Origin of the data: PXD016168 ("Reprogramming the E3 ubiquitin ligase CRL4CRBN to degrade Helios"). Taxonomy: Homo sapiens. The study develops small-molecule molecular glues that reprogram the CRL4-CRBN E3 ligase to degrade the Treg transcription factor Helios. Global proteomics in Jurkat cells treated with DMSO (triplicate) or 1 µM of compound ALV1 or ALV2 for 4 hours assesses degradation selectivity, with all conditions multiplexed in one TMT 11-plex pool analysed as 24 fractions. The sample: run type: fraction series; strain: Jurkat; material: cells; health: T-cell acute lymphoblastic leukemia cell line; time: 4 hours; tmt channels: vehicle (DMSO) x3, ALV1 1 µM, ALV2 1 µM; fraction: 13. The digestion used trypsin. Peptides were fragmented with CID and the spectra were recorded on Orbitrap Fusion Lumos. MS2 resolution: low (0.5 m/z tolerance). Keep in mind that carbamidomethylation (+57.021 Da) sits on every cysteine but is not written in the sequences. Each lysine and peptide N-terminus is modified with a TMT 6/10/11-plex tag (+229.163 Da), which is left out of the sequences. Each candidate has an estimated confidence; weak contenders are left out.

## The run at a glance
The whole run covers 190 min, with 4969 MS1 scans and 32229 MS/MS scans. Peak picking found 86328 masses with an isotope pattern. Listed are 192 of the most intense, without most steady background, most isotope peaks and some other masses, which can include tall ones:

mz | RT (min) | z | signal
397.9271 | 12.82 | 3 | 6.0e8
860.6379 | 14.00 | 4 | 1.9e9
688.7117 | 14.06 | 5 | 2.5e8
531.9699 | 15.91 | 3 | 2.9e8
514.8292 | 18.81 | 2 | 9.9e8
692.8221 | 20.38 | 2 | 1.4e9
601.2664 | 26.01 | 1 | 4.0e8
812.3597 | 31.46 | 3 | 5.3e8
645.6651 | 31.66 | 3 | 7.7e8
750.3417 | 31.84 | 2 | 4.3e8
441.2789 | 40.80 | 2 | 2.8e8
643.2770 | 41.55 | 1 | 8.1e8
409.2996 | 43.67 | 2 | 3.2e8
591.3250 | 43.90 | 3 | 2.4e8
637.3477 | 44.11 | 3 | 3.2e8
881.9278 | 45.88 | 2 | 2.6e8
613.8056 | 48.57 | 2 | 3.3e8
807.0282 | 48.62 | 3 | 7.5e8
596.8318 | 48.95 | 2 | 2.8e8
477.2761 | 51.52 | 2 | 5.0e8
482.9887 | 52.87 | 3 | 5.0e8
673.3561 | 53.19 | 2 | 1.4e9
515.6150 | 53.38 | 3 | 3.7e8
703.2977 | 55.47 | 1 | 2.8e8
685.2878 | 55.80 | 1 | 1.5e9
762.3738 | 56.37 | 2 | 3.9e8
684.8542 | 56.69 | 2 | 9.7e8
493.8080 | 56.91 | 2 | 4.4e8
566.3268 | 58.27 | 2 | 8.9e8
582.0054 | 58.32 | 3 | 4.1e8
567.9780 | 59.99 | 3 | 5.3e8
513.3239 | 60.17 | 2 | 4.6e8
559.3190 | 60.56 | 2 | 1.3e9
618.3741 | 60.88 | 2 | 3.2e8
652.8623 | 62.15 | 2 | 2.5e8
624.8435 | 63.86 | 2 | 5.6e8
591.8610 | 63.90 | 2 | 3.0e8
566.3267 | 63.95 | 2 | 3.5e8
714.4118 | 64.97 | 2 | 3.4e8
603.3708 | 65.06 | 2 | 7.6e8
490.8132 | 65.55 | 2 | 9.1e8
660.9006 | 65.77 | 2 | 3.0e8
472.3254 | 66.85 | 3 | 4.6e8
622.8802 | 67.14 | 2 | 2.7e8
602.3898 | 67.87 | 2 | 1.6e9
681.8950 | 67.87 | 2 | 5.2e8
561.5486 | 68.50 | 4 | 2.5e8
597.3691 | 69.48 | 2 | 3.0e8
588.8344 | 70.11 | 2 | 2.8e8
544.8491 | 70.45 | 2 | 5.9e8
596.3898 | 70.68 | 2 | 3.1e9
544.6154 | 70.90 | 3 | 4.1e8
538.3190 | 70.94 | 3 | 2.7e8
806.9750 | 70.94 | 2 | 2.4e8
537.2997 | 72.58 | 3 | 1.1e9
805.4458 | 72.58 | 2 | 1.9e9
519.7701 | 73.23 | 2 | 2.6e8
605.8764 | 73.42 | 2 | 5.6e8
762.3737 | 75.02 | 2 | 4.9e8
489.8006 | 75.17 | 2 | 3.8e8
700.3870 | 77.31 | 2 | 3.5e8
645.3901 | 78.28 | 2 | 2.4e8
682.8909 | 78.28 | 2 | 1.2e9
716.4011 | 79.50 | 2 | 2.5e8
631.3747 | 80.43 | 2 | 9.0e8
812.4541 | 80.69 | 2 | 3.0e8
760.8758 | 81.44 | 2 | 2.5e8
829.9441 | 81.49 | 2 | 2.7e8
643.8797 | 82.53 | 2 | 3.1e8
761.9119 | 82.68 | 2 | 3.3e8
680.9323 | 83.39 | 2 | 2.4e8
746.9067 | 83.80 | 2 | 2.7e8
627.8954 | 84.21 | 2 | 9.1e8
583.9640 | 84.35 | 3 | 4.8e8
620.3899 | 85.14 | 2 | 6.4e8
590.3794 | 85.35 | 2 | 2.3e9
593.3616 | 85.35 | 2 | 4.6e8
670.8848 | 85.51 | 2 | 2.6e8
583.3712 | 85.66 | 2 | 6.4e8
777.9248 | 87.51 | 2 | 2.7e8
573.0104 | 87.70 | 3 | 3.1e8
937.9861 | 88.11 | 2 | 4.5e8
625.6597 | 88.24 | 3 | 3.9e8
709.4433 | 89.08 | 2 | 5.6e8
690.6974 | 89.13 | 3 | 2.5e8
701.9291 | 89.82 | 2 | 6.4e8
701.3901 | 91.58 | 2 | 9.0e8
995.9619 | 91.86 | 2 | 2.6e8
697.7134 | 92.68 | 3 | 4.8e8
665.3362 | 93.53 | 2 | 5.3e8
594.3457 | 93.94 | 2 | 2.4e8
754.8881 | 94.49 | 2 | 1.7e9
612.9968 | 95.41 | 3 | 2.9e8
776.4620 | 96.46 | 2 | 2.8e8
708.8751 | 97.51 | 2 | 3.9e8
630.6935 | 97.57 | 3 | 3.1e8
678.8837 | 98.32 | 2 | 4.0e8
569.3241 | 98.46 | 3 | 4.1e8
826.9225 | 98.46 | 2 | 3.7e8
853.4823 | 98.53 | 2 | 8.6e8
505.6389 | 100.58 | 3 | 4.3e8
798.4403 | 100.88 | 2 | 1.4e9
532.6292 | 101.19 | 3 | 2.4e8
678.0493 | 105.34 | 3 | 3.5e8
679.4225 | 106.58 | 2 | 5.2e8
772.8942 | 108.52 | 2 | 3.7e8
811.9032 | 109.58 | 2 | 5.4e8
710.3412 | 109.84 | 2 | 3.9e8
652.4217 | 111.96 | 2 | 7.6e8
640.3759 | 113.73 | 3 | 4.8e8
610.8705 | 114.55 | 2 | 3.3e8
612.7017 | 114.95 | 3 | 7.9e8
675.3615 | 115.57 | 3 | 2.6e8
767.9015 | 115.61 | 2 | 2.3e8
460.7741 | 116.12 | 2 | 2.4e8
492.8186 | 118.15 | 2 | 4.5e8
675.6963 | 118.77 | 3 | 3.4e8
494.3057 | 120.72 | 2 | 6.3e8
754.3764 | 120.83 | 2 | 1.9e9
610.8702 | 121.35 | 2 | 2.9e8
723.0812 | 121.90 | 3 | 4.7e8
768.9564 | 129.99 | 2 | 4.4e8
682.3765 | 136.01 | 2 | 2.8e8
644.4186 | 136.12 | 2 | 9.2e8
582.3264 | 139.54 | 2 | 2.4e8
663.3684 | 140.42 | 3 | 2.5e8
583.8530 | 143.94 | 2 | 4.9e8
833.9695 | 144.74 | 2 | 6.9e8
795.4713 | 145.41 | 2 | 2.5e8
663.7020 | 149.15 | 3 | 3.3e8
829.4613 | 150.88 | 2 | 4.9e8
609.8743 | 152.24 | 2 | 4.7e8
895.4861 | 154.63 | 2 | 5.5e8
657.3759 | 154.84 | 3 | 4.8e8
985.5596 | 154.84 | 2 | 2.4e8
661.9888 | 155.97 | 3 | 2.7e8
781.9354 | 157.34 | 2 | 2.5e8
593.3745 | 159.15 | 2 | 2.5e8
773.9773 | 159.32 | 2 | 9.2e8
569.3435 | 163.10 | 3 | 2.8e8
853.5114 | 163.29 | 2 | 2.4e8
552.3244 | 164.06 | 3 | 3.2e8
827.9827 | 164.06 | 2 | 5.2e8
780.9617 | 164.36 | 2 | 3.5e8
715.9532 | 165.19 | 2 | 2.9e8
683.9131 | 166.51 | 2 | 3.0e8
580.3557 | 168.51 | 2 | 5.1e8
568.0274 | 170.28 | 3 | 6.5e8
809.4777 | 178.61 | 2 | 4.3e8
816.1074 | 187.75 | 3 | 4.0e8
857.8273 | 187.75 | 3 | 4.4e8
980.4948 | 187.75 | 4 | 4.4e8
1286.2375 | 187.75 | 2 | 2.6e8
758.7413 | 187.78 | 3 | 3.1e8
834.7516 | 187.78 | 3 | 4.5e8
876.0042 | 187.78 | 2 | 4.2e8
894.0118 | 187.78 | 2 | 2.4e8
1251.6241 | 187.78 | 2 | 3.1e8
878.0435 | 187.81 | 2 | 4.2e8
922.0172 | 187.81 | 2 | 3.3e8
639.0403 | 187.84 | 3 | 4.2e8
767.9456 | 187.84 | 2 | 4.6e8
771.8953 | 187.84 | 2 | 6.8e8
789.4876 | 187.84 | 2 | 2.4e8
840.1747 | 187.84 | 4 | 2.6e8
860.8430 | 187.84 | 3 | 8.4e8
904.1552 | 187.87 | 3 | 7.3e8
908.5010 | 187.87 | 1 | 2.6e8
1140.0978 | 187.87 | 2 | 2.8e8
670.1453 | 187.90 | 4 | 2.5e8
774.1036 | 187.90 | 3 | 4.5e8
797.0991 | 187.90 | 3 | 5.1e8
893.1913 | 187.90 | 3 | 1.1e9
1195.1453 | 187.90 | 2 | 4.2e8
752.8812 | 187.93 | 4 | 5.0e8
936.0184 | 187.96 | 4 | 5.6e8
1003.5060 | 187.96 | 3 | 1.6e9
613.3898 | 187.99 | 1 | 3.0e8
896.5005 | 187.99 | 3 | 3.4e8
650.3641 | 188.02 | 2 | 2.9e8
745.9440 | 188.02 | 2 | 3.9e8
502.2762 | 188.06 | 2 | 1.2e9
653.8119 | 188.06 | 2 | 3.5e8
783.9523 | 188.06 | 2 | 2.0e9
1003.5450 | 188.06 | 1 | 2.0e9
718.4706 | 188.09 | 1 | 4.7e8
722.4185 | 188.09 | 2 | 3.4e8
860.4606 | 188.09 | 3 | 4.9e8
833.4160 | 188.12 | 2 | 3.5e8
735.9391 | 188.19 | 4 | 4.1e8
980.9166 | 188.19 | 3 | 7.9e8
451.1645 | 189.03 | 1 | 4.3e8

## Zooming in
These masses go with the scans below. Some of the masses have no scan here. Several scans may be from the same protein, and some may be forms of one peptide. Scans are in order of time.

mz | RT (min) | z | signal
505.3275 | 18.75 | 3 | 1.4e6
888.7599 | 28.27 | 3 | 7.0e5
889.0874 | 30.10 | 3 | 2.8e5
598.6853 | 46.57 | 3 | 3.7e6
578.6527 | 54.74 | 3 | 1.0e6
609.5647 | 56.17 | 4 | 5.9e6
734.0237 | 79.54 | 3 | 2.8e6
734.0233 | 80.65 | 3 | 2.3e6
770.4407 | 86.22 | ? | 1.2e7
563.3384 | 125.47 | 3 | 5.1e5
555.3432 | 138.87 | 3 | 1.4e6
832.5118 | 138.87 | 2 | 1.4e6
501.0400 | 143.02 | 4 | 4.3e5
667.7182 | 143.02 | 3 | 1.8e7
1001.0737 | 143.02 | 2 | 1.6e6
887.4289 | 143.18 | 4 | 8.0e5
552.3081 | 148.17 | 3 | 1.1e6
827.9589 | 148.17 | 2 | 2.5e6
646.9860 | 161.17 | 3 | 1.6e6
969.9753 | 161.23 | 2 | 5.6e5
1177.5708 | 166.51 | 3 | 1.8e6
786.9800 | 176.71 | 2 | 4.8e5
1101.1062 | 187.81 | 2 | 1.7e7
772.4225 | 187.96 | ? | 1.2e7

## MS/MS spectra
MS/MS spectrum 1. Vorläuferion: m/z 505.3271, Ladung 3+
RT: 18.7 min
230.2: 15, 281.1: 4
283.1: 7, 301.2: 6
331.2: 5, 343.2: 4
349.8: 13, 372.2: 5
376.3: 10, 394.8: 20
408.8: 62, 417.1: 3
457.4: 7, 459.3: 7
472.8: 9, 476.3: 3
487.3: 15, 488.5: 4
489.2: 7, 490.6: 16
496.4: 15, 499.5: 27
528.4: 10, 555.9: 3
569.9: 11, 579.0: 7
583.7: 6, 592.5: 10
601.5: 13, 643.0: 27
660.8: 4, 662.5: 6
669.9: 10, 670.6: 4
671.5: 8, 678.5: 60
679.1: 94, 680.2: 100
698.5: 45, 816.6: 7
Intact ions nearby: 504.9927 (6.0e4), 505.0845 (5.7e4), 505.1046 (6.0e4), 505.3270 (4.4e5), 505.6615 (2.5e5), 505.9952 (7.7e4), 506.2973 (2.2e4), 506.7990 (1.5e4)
Peak annotations: 376.3 -> y1 +K, 601.5 -> y3 +PQ, 301.2 -> y3²⁺, 698.5 -> y4 +P, 349.8 -> y4²⁺, 528.4 -> y5²⁺ +K, 592.5 -> y6²⁺ +Q, 331.2 -> b1 +T, 459.3 -> b2 +Q, 230.2 -> b2²⁺, 816.6 -> b3 +K, 408.8 -> b3²⁺, 457.4 -> b4²⁺ +P, 569.9 -> b6²⁺ +PQ, 487.3 -> y2-NH3, 499.5 -> p-H2O³⁺
Candidates, best first:
#1 TQKPPQK [very strong, 99%]
From: Integrator complex subunit 12 (INTS12, Q96CB8)

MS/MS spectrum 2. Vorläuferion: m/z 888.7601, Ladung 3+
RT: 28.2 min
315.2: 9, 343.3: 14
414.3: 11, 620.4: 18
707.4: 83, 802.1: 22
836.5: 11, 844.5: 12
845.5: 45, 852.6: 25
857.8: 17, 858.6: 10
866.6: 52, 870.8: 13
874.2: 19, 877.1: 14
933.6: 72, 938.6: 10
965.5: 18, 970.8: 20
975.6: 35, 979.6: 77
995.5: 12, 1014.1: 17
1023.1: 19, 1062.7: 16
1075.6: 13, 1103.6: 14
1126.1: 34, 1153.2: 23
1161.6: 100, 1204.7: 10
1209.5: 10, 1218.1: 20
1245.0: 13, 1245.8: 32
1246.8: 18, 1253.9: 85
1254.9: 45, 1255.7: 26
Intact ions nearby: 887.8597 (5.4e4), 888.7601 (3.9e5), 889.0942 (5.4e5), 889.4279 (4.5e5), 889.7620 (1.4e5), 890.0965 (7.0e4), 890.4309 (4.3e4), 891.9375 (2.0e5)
Peak annotations: 620.4 -> y5, 707.4 -> y6 +S, 836.5 -> y7 +E, 933.6 -> y8 +P, 1062.7 -> y9 +E, 845.5 -> y14²⁺, 938.6 -> y16²⁺ +GE, 995.5 -> y17²⁺ +N, 1126.1 -> y19²⁺ +TC, 1161.6 -> y20²⁺ +A, 414.3 -> b2 +IA, 975.6 -> b7, 1103.6 -> b8 +Q, 1204.7 -> b9 +T, 802.1 -> b12²⁺ +QNR, 866.6 -> b13²⁺ +E, 979.6 -> b15²⁺ +PE, 1023.1 -> b16²⁺ +S, 1153.2 -> b18²⁺ +PY, 1245.8 -> b20²⁺ +GQ, 1014.1 -> b16-H2O²⁺, 343.3 -> b1 or y3-NH3, 1075.6 -> y18²⁺ or a8
Candidates, best first:
#1 IATCNGEQTQNREPESPYGQR [very strong, 99%]
From: Terminal nucleotidyltransferase 4A (TENT4A, Q5XG87)

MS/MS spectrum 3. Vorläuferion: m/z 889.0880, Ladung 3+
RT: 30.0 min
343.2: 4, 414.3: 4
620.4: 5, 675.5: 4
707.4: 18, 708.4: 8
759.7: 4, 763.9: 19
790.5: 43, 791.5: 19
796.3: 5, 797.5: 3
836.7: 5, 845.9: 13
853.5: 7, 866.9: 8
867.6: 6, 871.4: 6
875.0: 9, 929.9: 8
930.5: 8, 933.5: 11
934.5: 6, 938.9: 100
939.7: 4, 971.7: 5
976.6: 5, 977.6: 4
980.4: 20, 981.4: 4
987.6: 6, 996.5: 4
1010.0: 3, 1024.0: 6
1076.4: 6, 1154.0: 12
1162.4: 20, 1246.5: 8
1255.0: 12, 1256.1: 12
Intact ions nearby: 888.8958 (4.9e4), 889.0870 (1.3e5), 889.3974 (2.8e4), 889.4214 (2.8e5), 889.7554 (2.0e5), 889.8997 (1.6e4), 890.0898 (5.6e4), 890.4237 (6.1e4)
Against scan 2, this peptide measures about 0.98 Da heavier. Shared peaks include that scan's b2, b13²⁺, y5, y6, y8, y14²⁺ and y16²⁺.
Peak annotations: 620.4 -> y5, 707.4 -> y6 +S, 933.5 -> y8 +PE, 845.9 -> y14²⁺, 938.9 -> y16²⁺ +GE, 1162.4 -> y20²⁺, 414.3 -> b2 +IA, 675.5 -> b4 +TC, 790.5 -> b5 +N[Deamidated], 976.6 -> b7 +GE, 866.9 -> b13²⁺, 980.4 -> b15²⁺ +PE, 1154.0 -> b18²⁺ +SPY, 1246.5 -> b20²⁺ +GQ, 929.9 -> y16-H2O²⁺ or y16-NH3²⁺, 708.4 -> y6 iso1, 791.5 -> b5 iso1, 934.5 -> y8 iso1, 977.6 -> b7 iso1
Candidates, best first:
#1 IATCN[Deamidated]GEQTQNREPESPYGQR [strong, 90%]
From: Terminal nucleotidyltransferase 4A (TENT4A, Q5XG87)

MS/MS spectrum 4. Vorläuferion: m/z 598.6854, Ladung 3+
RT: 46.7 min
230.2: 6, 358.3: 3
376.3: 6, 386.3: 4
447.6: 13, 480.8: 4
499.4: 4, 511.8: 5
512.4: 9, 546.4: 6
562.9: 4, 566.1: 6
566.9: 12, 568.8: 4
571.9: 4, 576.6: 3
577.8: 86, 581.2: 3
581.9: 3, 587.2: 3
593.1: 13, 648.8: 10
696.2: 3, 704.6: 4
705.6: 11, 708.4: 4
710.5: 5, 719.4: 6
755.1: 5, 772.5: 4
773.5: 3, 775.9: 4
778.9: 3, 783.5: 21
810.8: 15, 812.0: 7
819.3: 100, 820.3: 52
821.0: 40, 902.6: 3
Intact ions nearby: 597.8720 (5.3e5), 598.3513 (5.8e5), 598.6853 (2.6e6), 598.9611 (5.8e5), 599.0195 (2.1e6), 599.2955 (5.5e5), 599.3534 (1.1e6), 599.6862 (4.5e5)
Peak annotations: 376.3 -> y1 +K, 447.6 -> y3²⁺ +CK, 576.6 -> y5²⁺ +EE, 648.8 -> y7²⁺ +SG, 386.3 -> b2 +GV, 499.4 -> b3 +L, 772.5 -> b6 +SGE, 593.1 -> p-H2O³⁺, 773.5 -> b6 iso1
Candidates, best first:
#1 GVLSGEECKK [strong, 90%]
From: Fanconi anemia group I protein (FANCI, Q9NVI1)

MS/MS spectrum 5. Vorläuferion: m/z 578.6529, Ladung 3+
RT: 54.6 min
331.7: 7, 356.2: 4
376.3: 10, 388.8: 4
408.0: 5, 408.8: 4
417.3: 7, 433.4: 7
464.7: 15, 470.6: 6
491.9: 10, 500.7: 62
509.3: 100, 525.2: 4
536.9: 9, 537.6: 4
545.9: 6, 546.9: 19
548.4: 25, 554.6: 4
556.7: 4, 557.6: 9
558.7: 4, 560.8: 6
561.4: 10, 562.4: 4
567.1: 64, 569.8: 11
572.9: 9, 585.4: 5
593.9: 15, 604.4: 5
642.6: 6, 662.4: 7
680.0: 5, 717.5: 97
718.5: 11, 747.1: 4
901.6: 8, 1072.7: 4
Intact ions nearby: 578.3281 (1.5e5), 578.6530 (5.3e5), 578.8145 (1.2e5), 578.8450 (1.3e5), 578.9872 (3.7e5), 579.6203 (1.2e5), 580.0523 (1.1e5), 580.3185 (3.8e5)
Peak annotations: 376.3 -> y1 +K, 433.4 -> y2 +G, 548.4 -> y3 +N[Deamidated], 662.4 -> y4 +N, 331.7 -> y4²⁺, 388.8 -> y5²⁺ +N, 417.3 -> y6²⁺ +G, 509.3 -> y8²⁺ +PS, 604.4 -> b4, 717.5 -> b5 +L, 408.0 -> b6²⁺ +P, 901.6 -> b7 +S, 1072.7 -> b9 +GN, 536.9 -> b9²⁺, 593.9 -> b10²⁺ +N, 680.0 -> b12²⁺ +N[Deamidated]G, 642.6 -> b11-H2O²⁺, 572.9 -> p-H2O³⁺, 718.5 -> b5 iso1
Candidates, best first:
#1 ISSSLPSGNNN[Deamidated]GK [strong, 95%]
From: Integrator complex subunit 12 (INTS12, Q96CB8)

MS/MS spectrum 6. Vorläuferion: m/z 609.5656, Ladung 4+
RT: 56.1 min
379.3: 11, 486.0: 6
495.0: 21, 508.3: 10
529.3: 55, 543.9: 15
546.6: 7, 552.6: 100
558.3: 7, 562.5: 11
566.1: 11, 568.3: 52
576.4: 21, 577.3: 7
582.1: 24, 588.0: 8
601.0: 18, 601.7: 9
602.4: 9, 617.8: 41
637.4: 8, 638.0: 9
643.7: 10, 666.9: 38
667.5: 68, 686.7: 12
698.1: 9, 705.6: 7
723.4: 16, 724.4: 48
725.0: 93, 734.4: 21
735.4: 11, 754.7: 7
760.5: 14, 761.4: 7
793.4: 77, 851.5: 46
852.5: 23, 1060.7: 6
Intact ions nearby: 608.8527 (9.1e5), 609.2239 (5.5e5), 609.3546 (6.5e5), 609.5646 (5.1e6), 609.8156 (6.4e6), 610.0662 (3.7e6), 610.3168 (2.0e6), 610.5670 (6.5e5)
Peak annotations: 379.3 -> y3 +GFR, 508.3 -> y4 +E, 734.4 -> y6 +PE, 546.6 -> y7²⁺ +K, 582.1 -> y8²⁺ +A, 617.8 -> y9²⁺ +A, 666.9 -> y10²⁺ +V, 724.4 -> y11²⁺ +D, 529.3 -> y12³⁺ +H, 698.1 -> y17³⁺, 576.4 -> b4, 723.4 -> b5 +F, 495.0 -> b7²⁺ +QH, 552.6 -> b8²⁺ +D, 601.7 -> b9²⁺ +V, 568.3 -> b12³⁺ +AAK, 686.7 -> b15³⁺ +PEE, 754.7 -> b17³⁺ +GF, 558.3 -> b4-H2O, 643.7 -> b14³⁺ or y15-H2O³⁺, 851.5 -> b6 or b12²⁺, 577.3 -> b4 iso1, 735.4 -> y6 iso1
Candidates, best first:
#1 DSGSFQHDVAAKPEEGFR [very strong, 99%]
From: Homologous recombination OB-fold protein (HROB, Q8N3J3)

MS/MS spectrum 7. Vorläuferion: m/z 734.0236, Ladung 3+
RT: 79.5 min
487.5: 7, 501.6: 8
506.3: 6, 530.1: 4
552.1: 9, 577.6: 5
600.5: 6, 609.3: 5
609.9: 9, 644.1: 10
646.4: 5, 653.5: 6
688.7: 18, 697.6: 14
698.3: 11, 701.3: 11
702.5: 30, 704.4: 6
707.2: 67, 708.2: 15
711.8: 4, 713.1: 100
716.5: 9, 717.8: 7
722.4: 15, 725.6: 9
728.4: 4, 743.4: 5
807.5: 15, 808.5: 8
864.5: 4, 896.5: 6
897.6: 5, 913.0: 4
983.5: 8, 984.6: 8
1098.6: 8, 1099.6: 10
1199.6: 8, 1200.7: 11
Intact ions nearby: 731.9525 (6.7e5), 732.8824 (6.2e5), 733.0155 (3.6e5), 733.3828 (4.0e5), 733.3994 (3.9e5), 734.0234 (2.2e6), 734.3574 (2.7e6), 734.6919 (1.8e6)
Peak annotations: 646.4 -> y6, 896.5 -> y8 +YS, 1098.6 -> y10 +DS, 697.6 -> y13²⁺ +GHT, 807.5 -> b5, 864.5 -> b6 +G, 552.1 -> b8²⁺ +HT, 609.3 -> b9²⁺ +D, 716.5 -> y7-NH3, 644.1 -> b10-H2O²⁺, 725.6 -> b11-H2O²⁺, 983.5 -> y9 or b7-H2O, 808.5 -> b5 iso1
Candidates, best first:
#1 FPM[Oxidation]ADGHTDSYSTSAVLR [strong, 90%]
From: Liprin-alpha-1 (PPFIA1, Q13136)

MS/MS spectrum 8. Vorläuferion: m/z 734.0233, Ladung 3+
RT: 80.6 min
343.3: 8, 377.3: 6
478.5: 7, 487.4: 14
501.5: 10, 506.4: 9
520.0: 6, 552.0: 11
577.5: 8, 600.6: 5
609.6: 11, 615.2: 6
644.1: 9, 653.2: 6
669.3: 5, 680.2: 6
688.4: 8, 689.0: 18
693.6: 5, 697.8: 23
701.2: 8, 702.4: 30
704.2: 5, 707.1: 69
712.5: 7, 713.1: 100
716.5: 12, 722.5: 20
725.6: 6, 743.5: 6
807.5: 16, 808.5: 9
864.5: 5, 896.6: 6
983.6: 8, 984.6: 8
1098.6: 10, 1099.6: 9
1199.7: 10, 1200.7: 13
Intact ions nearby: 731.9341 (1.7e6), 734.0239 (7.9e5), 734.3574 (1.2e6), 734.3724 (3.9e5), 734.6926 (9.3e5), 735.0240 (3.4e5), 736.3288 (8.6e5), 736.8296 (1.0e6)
The same precursor as scan 7. Recurring here: scan 7's b5, b6, b8²⁺, b9²⁺, y8, y10 and y13²⁺.
Peak annotations: 896.6 -> y8, 1098.6 -> y10 +DS, 1199.7 -> y11 +T, 669.3 -> y12²⁺ +H, 697.8 -> y13²⁺ +G, 377.3 -> b1 +F, 807.5 -> b5, 864.5 -> b6 +G, 501.5 -> b7²⁺ +H, 552.0 -> b8²⁺ +T, 609.6 -> b9²⁺ +D, 653.2 -> b10²⁺ +S, 716.5 -> y7-NH3, 688.4 -> y13-H2O²⁺, 644.1 -> b10-H2O²⁺, 725.6 -> b11-H2O²⁺, 808.5 -> b5 iso1
Candidates, best first:
#1 FPM[Oxidation]ADGHTDSYSTSAVLR [strong, 90%]
From: Liprin-alpha-1 (PPFIA1, Q13136)

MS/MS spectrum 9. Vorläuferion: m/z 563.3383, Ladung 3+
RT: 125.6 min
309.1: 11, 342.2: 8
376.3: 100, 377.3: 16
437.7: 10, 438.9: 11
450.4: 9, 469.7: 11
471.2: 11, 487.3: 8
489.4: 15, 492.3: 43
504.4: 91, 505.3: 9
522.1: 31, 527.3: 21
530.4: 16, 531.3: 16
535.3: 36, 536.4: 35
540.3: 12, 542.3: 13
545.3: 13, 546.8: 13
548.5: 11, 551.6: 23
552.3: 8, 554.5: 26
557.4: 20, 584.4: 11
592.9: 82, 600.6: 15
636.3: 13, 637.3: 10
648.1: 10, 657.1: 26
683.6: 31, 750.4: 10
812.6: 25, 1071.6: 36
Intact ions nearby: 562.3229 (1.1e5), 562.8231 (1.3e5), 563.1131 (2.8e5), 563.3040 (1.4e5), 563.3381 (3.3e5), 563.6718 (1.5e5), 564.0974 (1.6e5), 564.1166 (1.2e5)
Peak annotations: 376.3 -> y1 +K, 504.4 -> y2 +Q, 438.9 -> y6²⁺, 471.2 -> b2 +IQ, 584.4 -> b3 +L, 683.6 -> b4 +V, 342.2 -> b4²⁺, 812.6 -> b5 +E, 450.4 -> b6²⁺ +S, 1071.6 -> b8 +GD, 592.9 -> b9²⁺ +L, 657.1 -> b10²⁺ +Q, 487.3 -> y2-NH3, 527.3 -> b8-H2O²⁺, 648.1 -> b10-H2O²⁺, 557.4 -> p-H2O³⁺, 377.3 -> y1 iso1, 505.3 -> y2 iso1
Candidates, best first:
#1 IQLVESGDLQK [very strong, 99%]
From: Fanconi anemia group I protein (FANCI, Q9NVI1)

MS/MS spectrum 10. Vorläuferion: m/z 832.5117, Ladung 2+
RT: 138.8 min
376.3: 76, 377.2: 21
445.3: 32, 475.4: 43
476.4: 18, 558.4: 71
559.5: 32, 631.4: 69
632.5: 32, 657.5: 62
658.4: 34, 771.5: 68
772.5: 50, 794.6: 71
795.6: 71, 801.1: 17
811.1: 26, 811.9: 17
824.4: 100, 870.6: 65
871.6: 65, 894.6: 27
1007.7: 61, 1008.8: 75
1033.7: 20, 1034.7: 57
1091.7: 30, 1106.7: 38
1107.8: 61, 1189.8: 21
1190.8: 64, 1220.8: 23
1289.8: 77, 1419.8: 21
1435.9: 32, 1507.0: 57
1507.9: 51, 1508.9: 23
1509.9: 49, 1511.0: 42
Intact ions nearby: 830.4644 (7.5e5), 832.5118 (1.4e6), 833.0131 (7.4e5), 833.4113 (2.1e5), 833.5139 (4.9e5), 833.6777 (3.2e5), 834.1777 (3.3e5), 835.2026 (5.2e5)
Peak annotations: 376.3 -> y1 +K, 475.4 -> y2 +V, 631.4 -> y4 +GV, 794.6 -> y5 +Y, 1007.7 -> y7 +NV, 1106.7 -> y8 +V, 445.3 -> b3 +GGT, 558.4 -> b4 +I, 657.5 -> b5 +V, 771.5 -> b6 +N, 870.6 -> b7 +V, 1033.7 -> b8 +Y, 1189.8 -> b10 +GV, 377.2 -> y1 iso1, 476.4 -> y2 iso1, 559.5 -> b4 iso1, 632.5 -> y4 iso1, 658.4 -> b5 iso1
Candidates, best first:
#1 GGTIVNVYGVVK [very strong, 99%]
From: Protection of telomeres protein 1 (POT1, Q9NUX5)

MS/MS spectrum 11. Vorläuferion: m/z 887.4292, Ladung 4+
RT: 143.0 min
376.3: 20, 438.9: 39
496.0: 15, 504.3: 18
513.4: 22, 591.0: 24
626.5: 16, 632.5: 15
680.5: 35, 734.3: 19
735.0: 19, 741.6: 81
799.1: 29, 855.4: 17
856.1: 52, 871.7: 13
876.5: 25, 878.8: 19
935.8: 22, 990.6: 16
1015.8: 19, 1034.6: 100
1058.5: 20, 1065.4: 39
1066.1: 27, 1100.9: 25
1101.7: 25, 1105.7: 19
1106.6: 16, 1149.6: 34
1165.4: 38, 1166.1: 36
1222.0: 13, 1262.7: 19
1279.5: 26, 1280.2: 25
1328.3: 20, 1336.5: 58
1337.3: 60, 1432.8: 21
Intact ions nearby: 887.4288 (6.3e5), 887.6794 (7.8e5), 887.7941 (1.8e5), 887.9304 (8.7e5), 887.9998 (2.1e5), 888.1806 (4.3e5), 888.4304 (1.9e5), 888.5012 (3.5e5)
Peak annotations: 376.3 -> y1 +K, 504.3 -> y2 +Q, 632.5 -> y3 +Q, 876.5 -> y5 +PM[Oxidation], 438.9 -> y5²⁺, 990.6 -> y6 +N, 496.0 -> y6²⁺, 1105.7 -> y7 +D, 591.0 -> b9²⁺, 734.3 -> b12²⁺ +GTE, 799.1 -> b13²⁺ +E, 855.4 -> b14²⁺ +L, 935.8 -> b15²⁺ +C, 1015.8 -> b16²⁺ +C, 1065.4 -> b17²⁺ +V, 1100.9 -> b18²⁺ +A, 1165.4 -> b19²⁺ +E, 1222.0 -> b20²⁺ +L, 1279.5 -> b21²⁺ +D, 1336.5 -> b22²⁺ +N, 1034.6 -> b8-NH3, 1106.6 -> y7 iso1
Candidates, best first:
#1 ASHLGNELEGTEELCCVAELDNPM[Oxidation]QQK [very strong, 99%]
From: Phospholipid transfer protein C2CD2L (C2CD2L, O14523)

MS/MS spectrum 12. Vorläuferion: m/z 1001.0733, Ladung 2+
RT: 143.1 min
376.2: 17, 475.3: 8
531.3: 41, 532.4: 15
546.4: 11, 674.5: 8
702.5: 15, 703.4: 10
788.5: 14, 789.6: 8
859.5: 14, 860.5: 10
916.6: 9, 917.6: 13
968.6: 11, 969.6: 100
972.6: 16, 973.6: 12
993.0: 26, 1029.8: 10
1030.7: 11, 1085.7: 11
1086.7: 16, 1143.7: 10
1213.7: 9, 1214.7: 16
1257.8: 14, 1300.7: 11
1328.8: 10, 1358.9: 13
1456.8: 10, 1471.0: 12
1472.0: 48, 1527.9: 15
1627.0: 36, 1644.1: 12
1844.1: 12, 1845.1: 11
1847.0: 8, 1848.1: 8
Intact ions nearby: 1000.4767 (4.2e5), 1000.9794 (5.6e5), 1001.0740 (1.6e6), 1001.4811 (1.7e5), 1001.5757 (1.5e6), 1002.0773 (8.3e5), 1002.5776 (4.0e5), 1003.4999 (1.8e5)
Peak annotations: 376.2 -> y1 +K, 475.3 -> y2 +V, 546.4 -> y3 +A, 674.5 -> y4 +Q, 788.5 -> y5 +N, 916.6 -> y6 +Q, 1029.8 -> y7 +L, 1471.0 -> y11, 531.3 -> b3 +EGD, 859.5 -> b6 +LTN, 972.6 -> b7 +L, 1085.7 -> b8 +L, 1213.7 -> b9 +Q, 532.4 -> b3 iso1, 789.6 -> y5 iso1, 860.5 -> b6 iso1, 973.6 -> b7 iso1
Candidates, best first:
#1 EGDLTNLLQNQAVK [very strong, 99%]
From: Fanconi anemia group I protein (FANCI, Q9NVI1)

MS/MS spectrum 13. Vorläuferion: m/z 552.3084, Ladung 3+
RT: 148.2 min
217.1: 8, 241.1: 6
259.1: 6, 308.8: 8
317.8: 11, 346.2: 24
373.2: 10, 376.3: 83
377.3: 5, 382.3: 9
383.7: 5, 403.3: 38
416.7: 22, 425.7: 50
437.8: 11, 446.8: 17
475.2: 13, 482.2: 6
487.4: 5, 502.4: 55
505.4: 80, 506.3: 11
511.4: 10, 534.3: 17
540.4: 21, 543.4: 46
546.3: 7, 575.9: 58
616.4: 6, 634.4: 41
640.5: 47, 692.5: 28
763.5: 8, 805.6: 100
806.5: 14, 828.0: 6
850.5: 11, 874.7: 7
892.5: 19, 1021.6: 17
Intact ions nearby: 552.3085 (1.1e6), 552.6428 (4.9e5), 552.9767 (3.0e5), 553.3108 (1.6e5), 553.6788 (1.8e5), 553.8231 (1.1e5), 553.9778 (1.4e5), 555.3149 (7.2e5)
Peak annotations: 376.3 -> y1 +K, 505.4 -> y2 +E, 634.4 -> y3 +E, 317.8 -> y3²⁺, 763.5 -> y4 +E, 382.3 -> y4²⁺, 850.5 -> y5 +S, 425.7 -> y5²⁺, 482.2 -> y6²⁺ +I, 692.5 -> b3 +YWL, 805.6 -> b4 +I, 403.3 -> b4²⁺, 892.5 -> b5 +S, 446.8 -> b5²⁺, 1021.6 -> b6 +E, 511.4 -> b6²⁺, 575.9 -> b7²⁺ +E, 640.5 -> b8²⁺ +E, 487.4 -> y2-H2O, 616.4 -> y3-H2O, 373.2 -> y4-H2O²⁺, 416.7 -> y5-H2O²⁺, 874.7 -> b5-H2O, 437.8 -> b5-H2O²⁺, 502.4 -> b6-H2O²⁺, 546.3 -> p-H2O³⁺, 377.3 -> y1 iso1, 506.3 -> y2 iso1, 806.5 -> b4 iso1
Candidates, best first:
#1 YWLISEEEK [very strong, 99%]
From: F-box only protein 3 (FBXO3, Q9UK99)

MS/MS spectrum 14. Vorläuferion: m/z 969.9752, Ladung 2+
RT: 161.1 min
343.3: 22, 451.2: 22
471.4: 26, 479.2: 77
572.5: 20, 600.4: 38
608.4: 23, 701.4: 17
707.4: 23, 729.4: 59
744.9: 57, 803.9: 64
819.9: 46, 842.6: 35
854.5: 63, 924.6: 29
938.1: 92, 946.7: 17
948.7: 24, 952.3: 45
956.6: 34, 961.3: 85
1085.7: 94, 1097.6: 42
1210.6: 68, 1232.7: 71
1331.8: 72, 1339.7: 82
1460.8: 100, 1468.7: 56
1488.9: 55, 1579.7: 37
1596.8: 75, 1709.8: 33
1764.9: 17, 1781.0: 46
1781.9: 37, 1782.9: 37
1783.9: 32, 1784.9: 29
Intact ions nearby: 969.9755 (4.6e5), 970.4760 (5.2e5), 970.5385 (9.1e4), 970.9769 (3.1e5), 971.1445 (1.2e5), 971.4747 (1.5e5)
Peak annotations: 479.2 -> y4, 608.4 -> y5 +E, 707.4 -> y6 +V, 854.5 -> y7 +F, 1097.6 -> y9 +NE, 1210.6 -> y10 +L, 1339.7 -> y11 +E, 1468.7 -> y12 +E, 1596.8 -> y13 +Q, 343.3 -> b1 +L, 471.4 -> b2 +Q, 600.4 -> b3 +E, 729.4 -> b4 +E, 842.6 -> b5 +L, 956.6 -> b6 +N, 1085.7 -> b7 +E, 1232.7 -> b8 +F, 1331.8 -> b9 +V, 1460.8 -> b10 +E, 1764.9 -> b13 +SGC, 572.5 -> a3, 701.4 -> a4, 961.3 -> p-H2O²⁺
Candidates, best first:
#1 LQEELNEFVESGCR [very strong, 99%]
From: U11/U12 small nuclear ribonucleoprotein 48 kDa protein (SNRNP48, Q6IEG0)

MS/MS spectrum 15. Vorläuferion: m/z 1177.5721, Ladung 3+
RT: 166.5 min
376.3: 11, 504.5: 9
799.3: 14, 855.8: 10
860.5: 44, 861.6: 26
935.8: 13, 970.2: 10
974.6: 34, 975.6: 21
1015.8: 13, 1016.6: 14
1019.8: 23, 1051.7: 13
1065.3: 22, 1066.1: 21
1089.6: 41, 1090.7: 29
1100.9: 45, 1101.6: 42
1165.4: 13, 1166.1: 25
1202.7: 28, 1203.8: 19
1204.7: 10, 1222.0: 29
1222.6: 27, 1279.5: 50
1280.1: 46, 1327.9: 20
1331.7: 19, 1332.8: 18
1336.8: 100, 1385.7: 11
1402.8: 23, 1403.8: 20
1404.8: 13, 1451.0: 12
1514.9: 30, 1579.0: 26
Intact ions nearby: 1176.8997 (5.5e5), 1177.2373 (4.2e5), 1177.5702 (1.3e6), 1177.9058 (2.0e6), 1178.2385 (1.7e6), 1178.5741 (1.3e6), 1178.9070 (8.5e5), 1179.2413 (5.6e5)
Relative to scan 11, the neutral mass is about 15.99 Da lighter. Shared peaks include scan 11's b16²⁺, b17²⁺, b18²⁺, b19²⁺, b20²⁺, b21²⁺, y1 and y2. Shifted by that mass: that scan's y5 to 860.5, y6 to 974.6, y7 to 1089.6.
Peak annotations: 376.3 -> y1 +K, 504.5 -> y2 +Q, 860.5 -> y5 +PMQ, 974.6 -> y6 +N, 1089.6 -> y7 +D, 1202.7 -> y8 +L, 1331.7 -> y9 +E, 1402.8 -> y10 +A, 1051.7 -> b8, 799.3 -> b13²⁺, 855.8 -> b14²⁺ +L, 935.8 -> b15²⁺ +C, 1015.8 -> b16²⁺ +C, 1065.3 -> b17²⁺ +V, 1100.9 -> b18²⁺ +A, 1165.4 -> b19²⁺ +E, 1222.0 -> b20²⁺ +L, 1279.5 -> b21²⁺ +D, 1385.7 -> y10-NH3, 861.6 -> y5 iso1, 975.6 -> y6 iso1, 1090.7 -> y7 iso1, 1203.8 -> y8 iso1, 1332.8 -> y9 iso1, 1403.8 -> y10 iso1
Candidates, best first:
#1 ASHLGNELEGTEELCCVAELDNPMQQK [very strong, 99%]
From: Phospholipid transfer protein C2CD2L (C2CD2L, O14523)

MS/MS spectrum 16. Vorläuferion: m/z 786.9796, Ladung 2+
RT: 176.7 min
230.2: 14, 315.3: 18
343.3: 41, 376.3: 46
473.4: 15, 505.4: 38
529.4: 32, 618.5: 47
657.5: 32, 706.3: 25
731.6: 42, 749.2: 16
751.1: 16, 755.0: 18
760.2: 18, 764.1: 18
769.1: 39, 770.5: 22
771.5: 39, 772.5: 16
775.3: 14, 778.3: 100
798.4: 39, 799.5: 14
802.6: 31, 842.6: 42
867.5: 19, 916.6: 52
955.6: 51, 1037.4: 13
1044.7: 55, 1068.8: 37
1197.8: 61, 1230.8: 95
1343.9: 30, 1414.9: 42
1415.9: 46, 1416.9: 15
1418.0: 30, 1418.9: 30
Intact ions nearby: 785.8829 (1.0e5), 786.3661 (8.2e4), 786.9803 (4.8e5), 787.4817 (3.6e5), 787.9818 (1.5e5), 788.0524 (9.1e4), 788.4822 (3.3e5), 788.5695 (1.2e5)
Peak annotations: 376.3 -> y1 +K, 505.4 -> y2 +E, 618.5 -> y3 +L, 731.6 -> y4 +L, 802.6 -> y5 +A, 916.6 -> y6 +N, 1044.7 -> y7 +Q, 1230.8 -> y8 +W, 343.3 -> b1 +L, 529.4 -> b2 +W, 657.5 -> b3 +Q, 771.5 -> b4 +N, 842.6 -> b5 +A, 955.6 -> b6 +L, 1068.8 -> b7 +L, 1197.8 -> b8 +E, 315.3 -> a1, 778.3 -> p-H2O²⁺, 772.5 -> b4 iso1
Candidates, best first:
#1 LWQNALLEK [very strong, 99%]
From: Protein Aster-A (GRAMD1A, Q96CP6) (or a close relative)

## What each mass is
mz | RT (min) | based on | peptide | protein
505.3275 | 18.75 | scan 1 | TQKPPQK | INTS12
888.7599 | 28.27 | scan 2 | IATCNGEQTQNREPESPYGQR | TENT4A
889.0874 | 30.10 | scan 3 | IATCN[Deamidated]GEQTQNREPESPYGQR | TENT4A
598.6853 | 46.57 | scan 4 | GVLSGEECKK | FANCI
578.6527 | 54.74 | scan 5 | ISSSLPSGNNN[Deamidated]GK | INTS12
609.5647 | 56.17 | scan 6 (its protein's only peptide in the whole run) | DSGSFQHDVAAKPEEGFR | HROB (rests on one peptide)
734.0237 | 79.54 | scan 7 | FPM[Oxidation]ADGHTDSYSTSAVLR | PPFIA1
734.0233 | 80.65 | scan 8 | FPM[Oxidation]ADGHTDSYSTSAVLR | PPFIA1
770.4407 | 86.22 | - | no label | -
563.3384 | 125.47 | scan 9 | IQLVESGDLQK | FANCI
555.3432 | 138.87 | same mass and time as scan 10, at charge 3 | GGTIVNVYGVVK | POT1
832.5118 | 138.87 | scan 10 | GGTIVNVYGVVK | POT1
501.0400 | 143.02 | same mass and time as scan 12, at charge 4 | EGDLTNLLQNQAVK | FANCI
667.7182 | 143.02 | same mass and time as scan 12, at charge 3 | EGDLTNLLQNQAVK | FANCI
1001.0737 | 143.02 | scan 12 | EGDLTNLLQNQAVK | FANCI
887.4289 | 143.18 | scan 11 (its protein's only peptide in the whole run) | ASHLGNELEGTEELCCVAELDNPM[Oxidation]QQK | C2CD2L (rests on one peptide)
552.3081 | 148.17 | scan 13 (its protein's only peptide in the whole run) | YWLISEEEK | FBXO3 (rests on one peptide)
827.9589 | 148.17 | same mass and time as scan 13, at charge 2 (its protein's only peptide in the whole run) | YWLISEEEK | FBXO3 (rests on one peptide)
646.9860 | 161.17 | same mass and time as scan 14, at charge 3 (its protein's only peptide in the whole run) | LQEELNEFVESGCR | SNRNP48 (rests on one peptide)
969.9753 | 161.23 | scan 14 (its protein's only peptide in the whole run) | LQEELNEFVESGCR | SNRNP48 (rests on one peptide)
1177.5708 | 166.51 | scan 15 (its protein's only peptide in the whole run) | ASHLGNELEGTEELCCVAELDNPMQQK | C2CD2L (rests on one peptide)
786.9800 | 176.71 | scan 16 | LWQNALLEK | GRAMD1A (or a close relative)
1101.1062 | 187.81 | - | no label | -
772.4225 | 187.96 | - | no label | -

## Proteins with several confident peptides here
- Scans 1 and 5: 2 peptides of Integrator complex subunit 12 (INTS12, Q96CB8). These scans cover residues 73-85 and 223-229 of its 462 residues.
- Scans 4, 9 and 12: 3 peptides of Fanconi anemia group I protein (FANCI, Q9NVI1). These scans cover residues 26-39, 73-83 and 149-158 of its 1328 residues.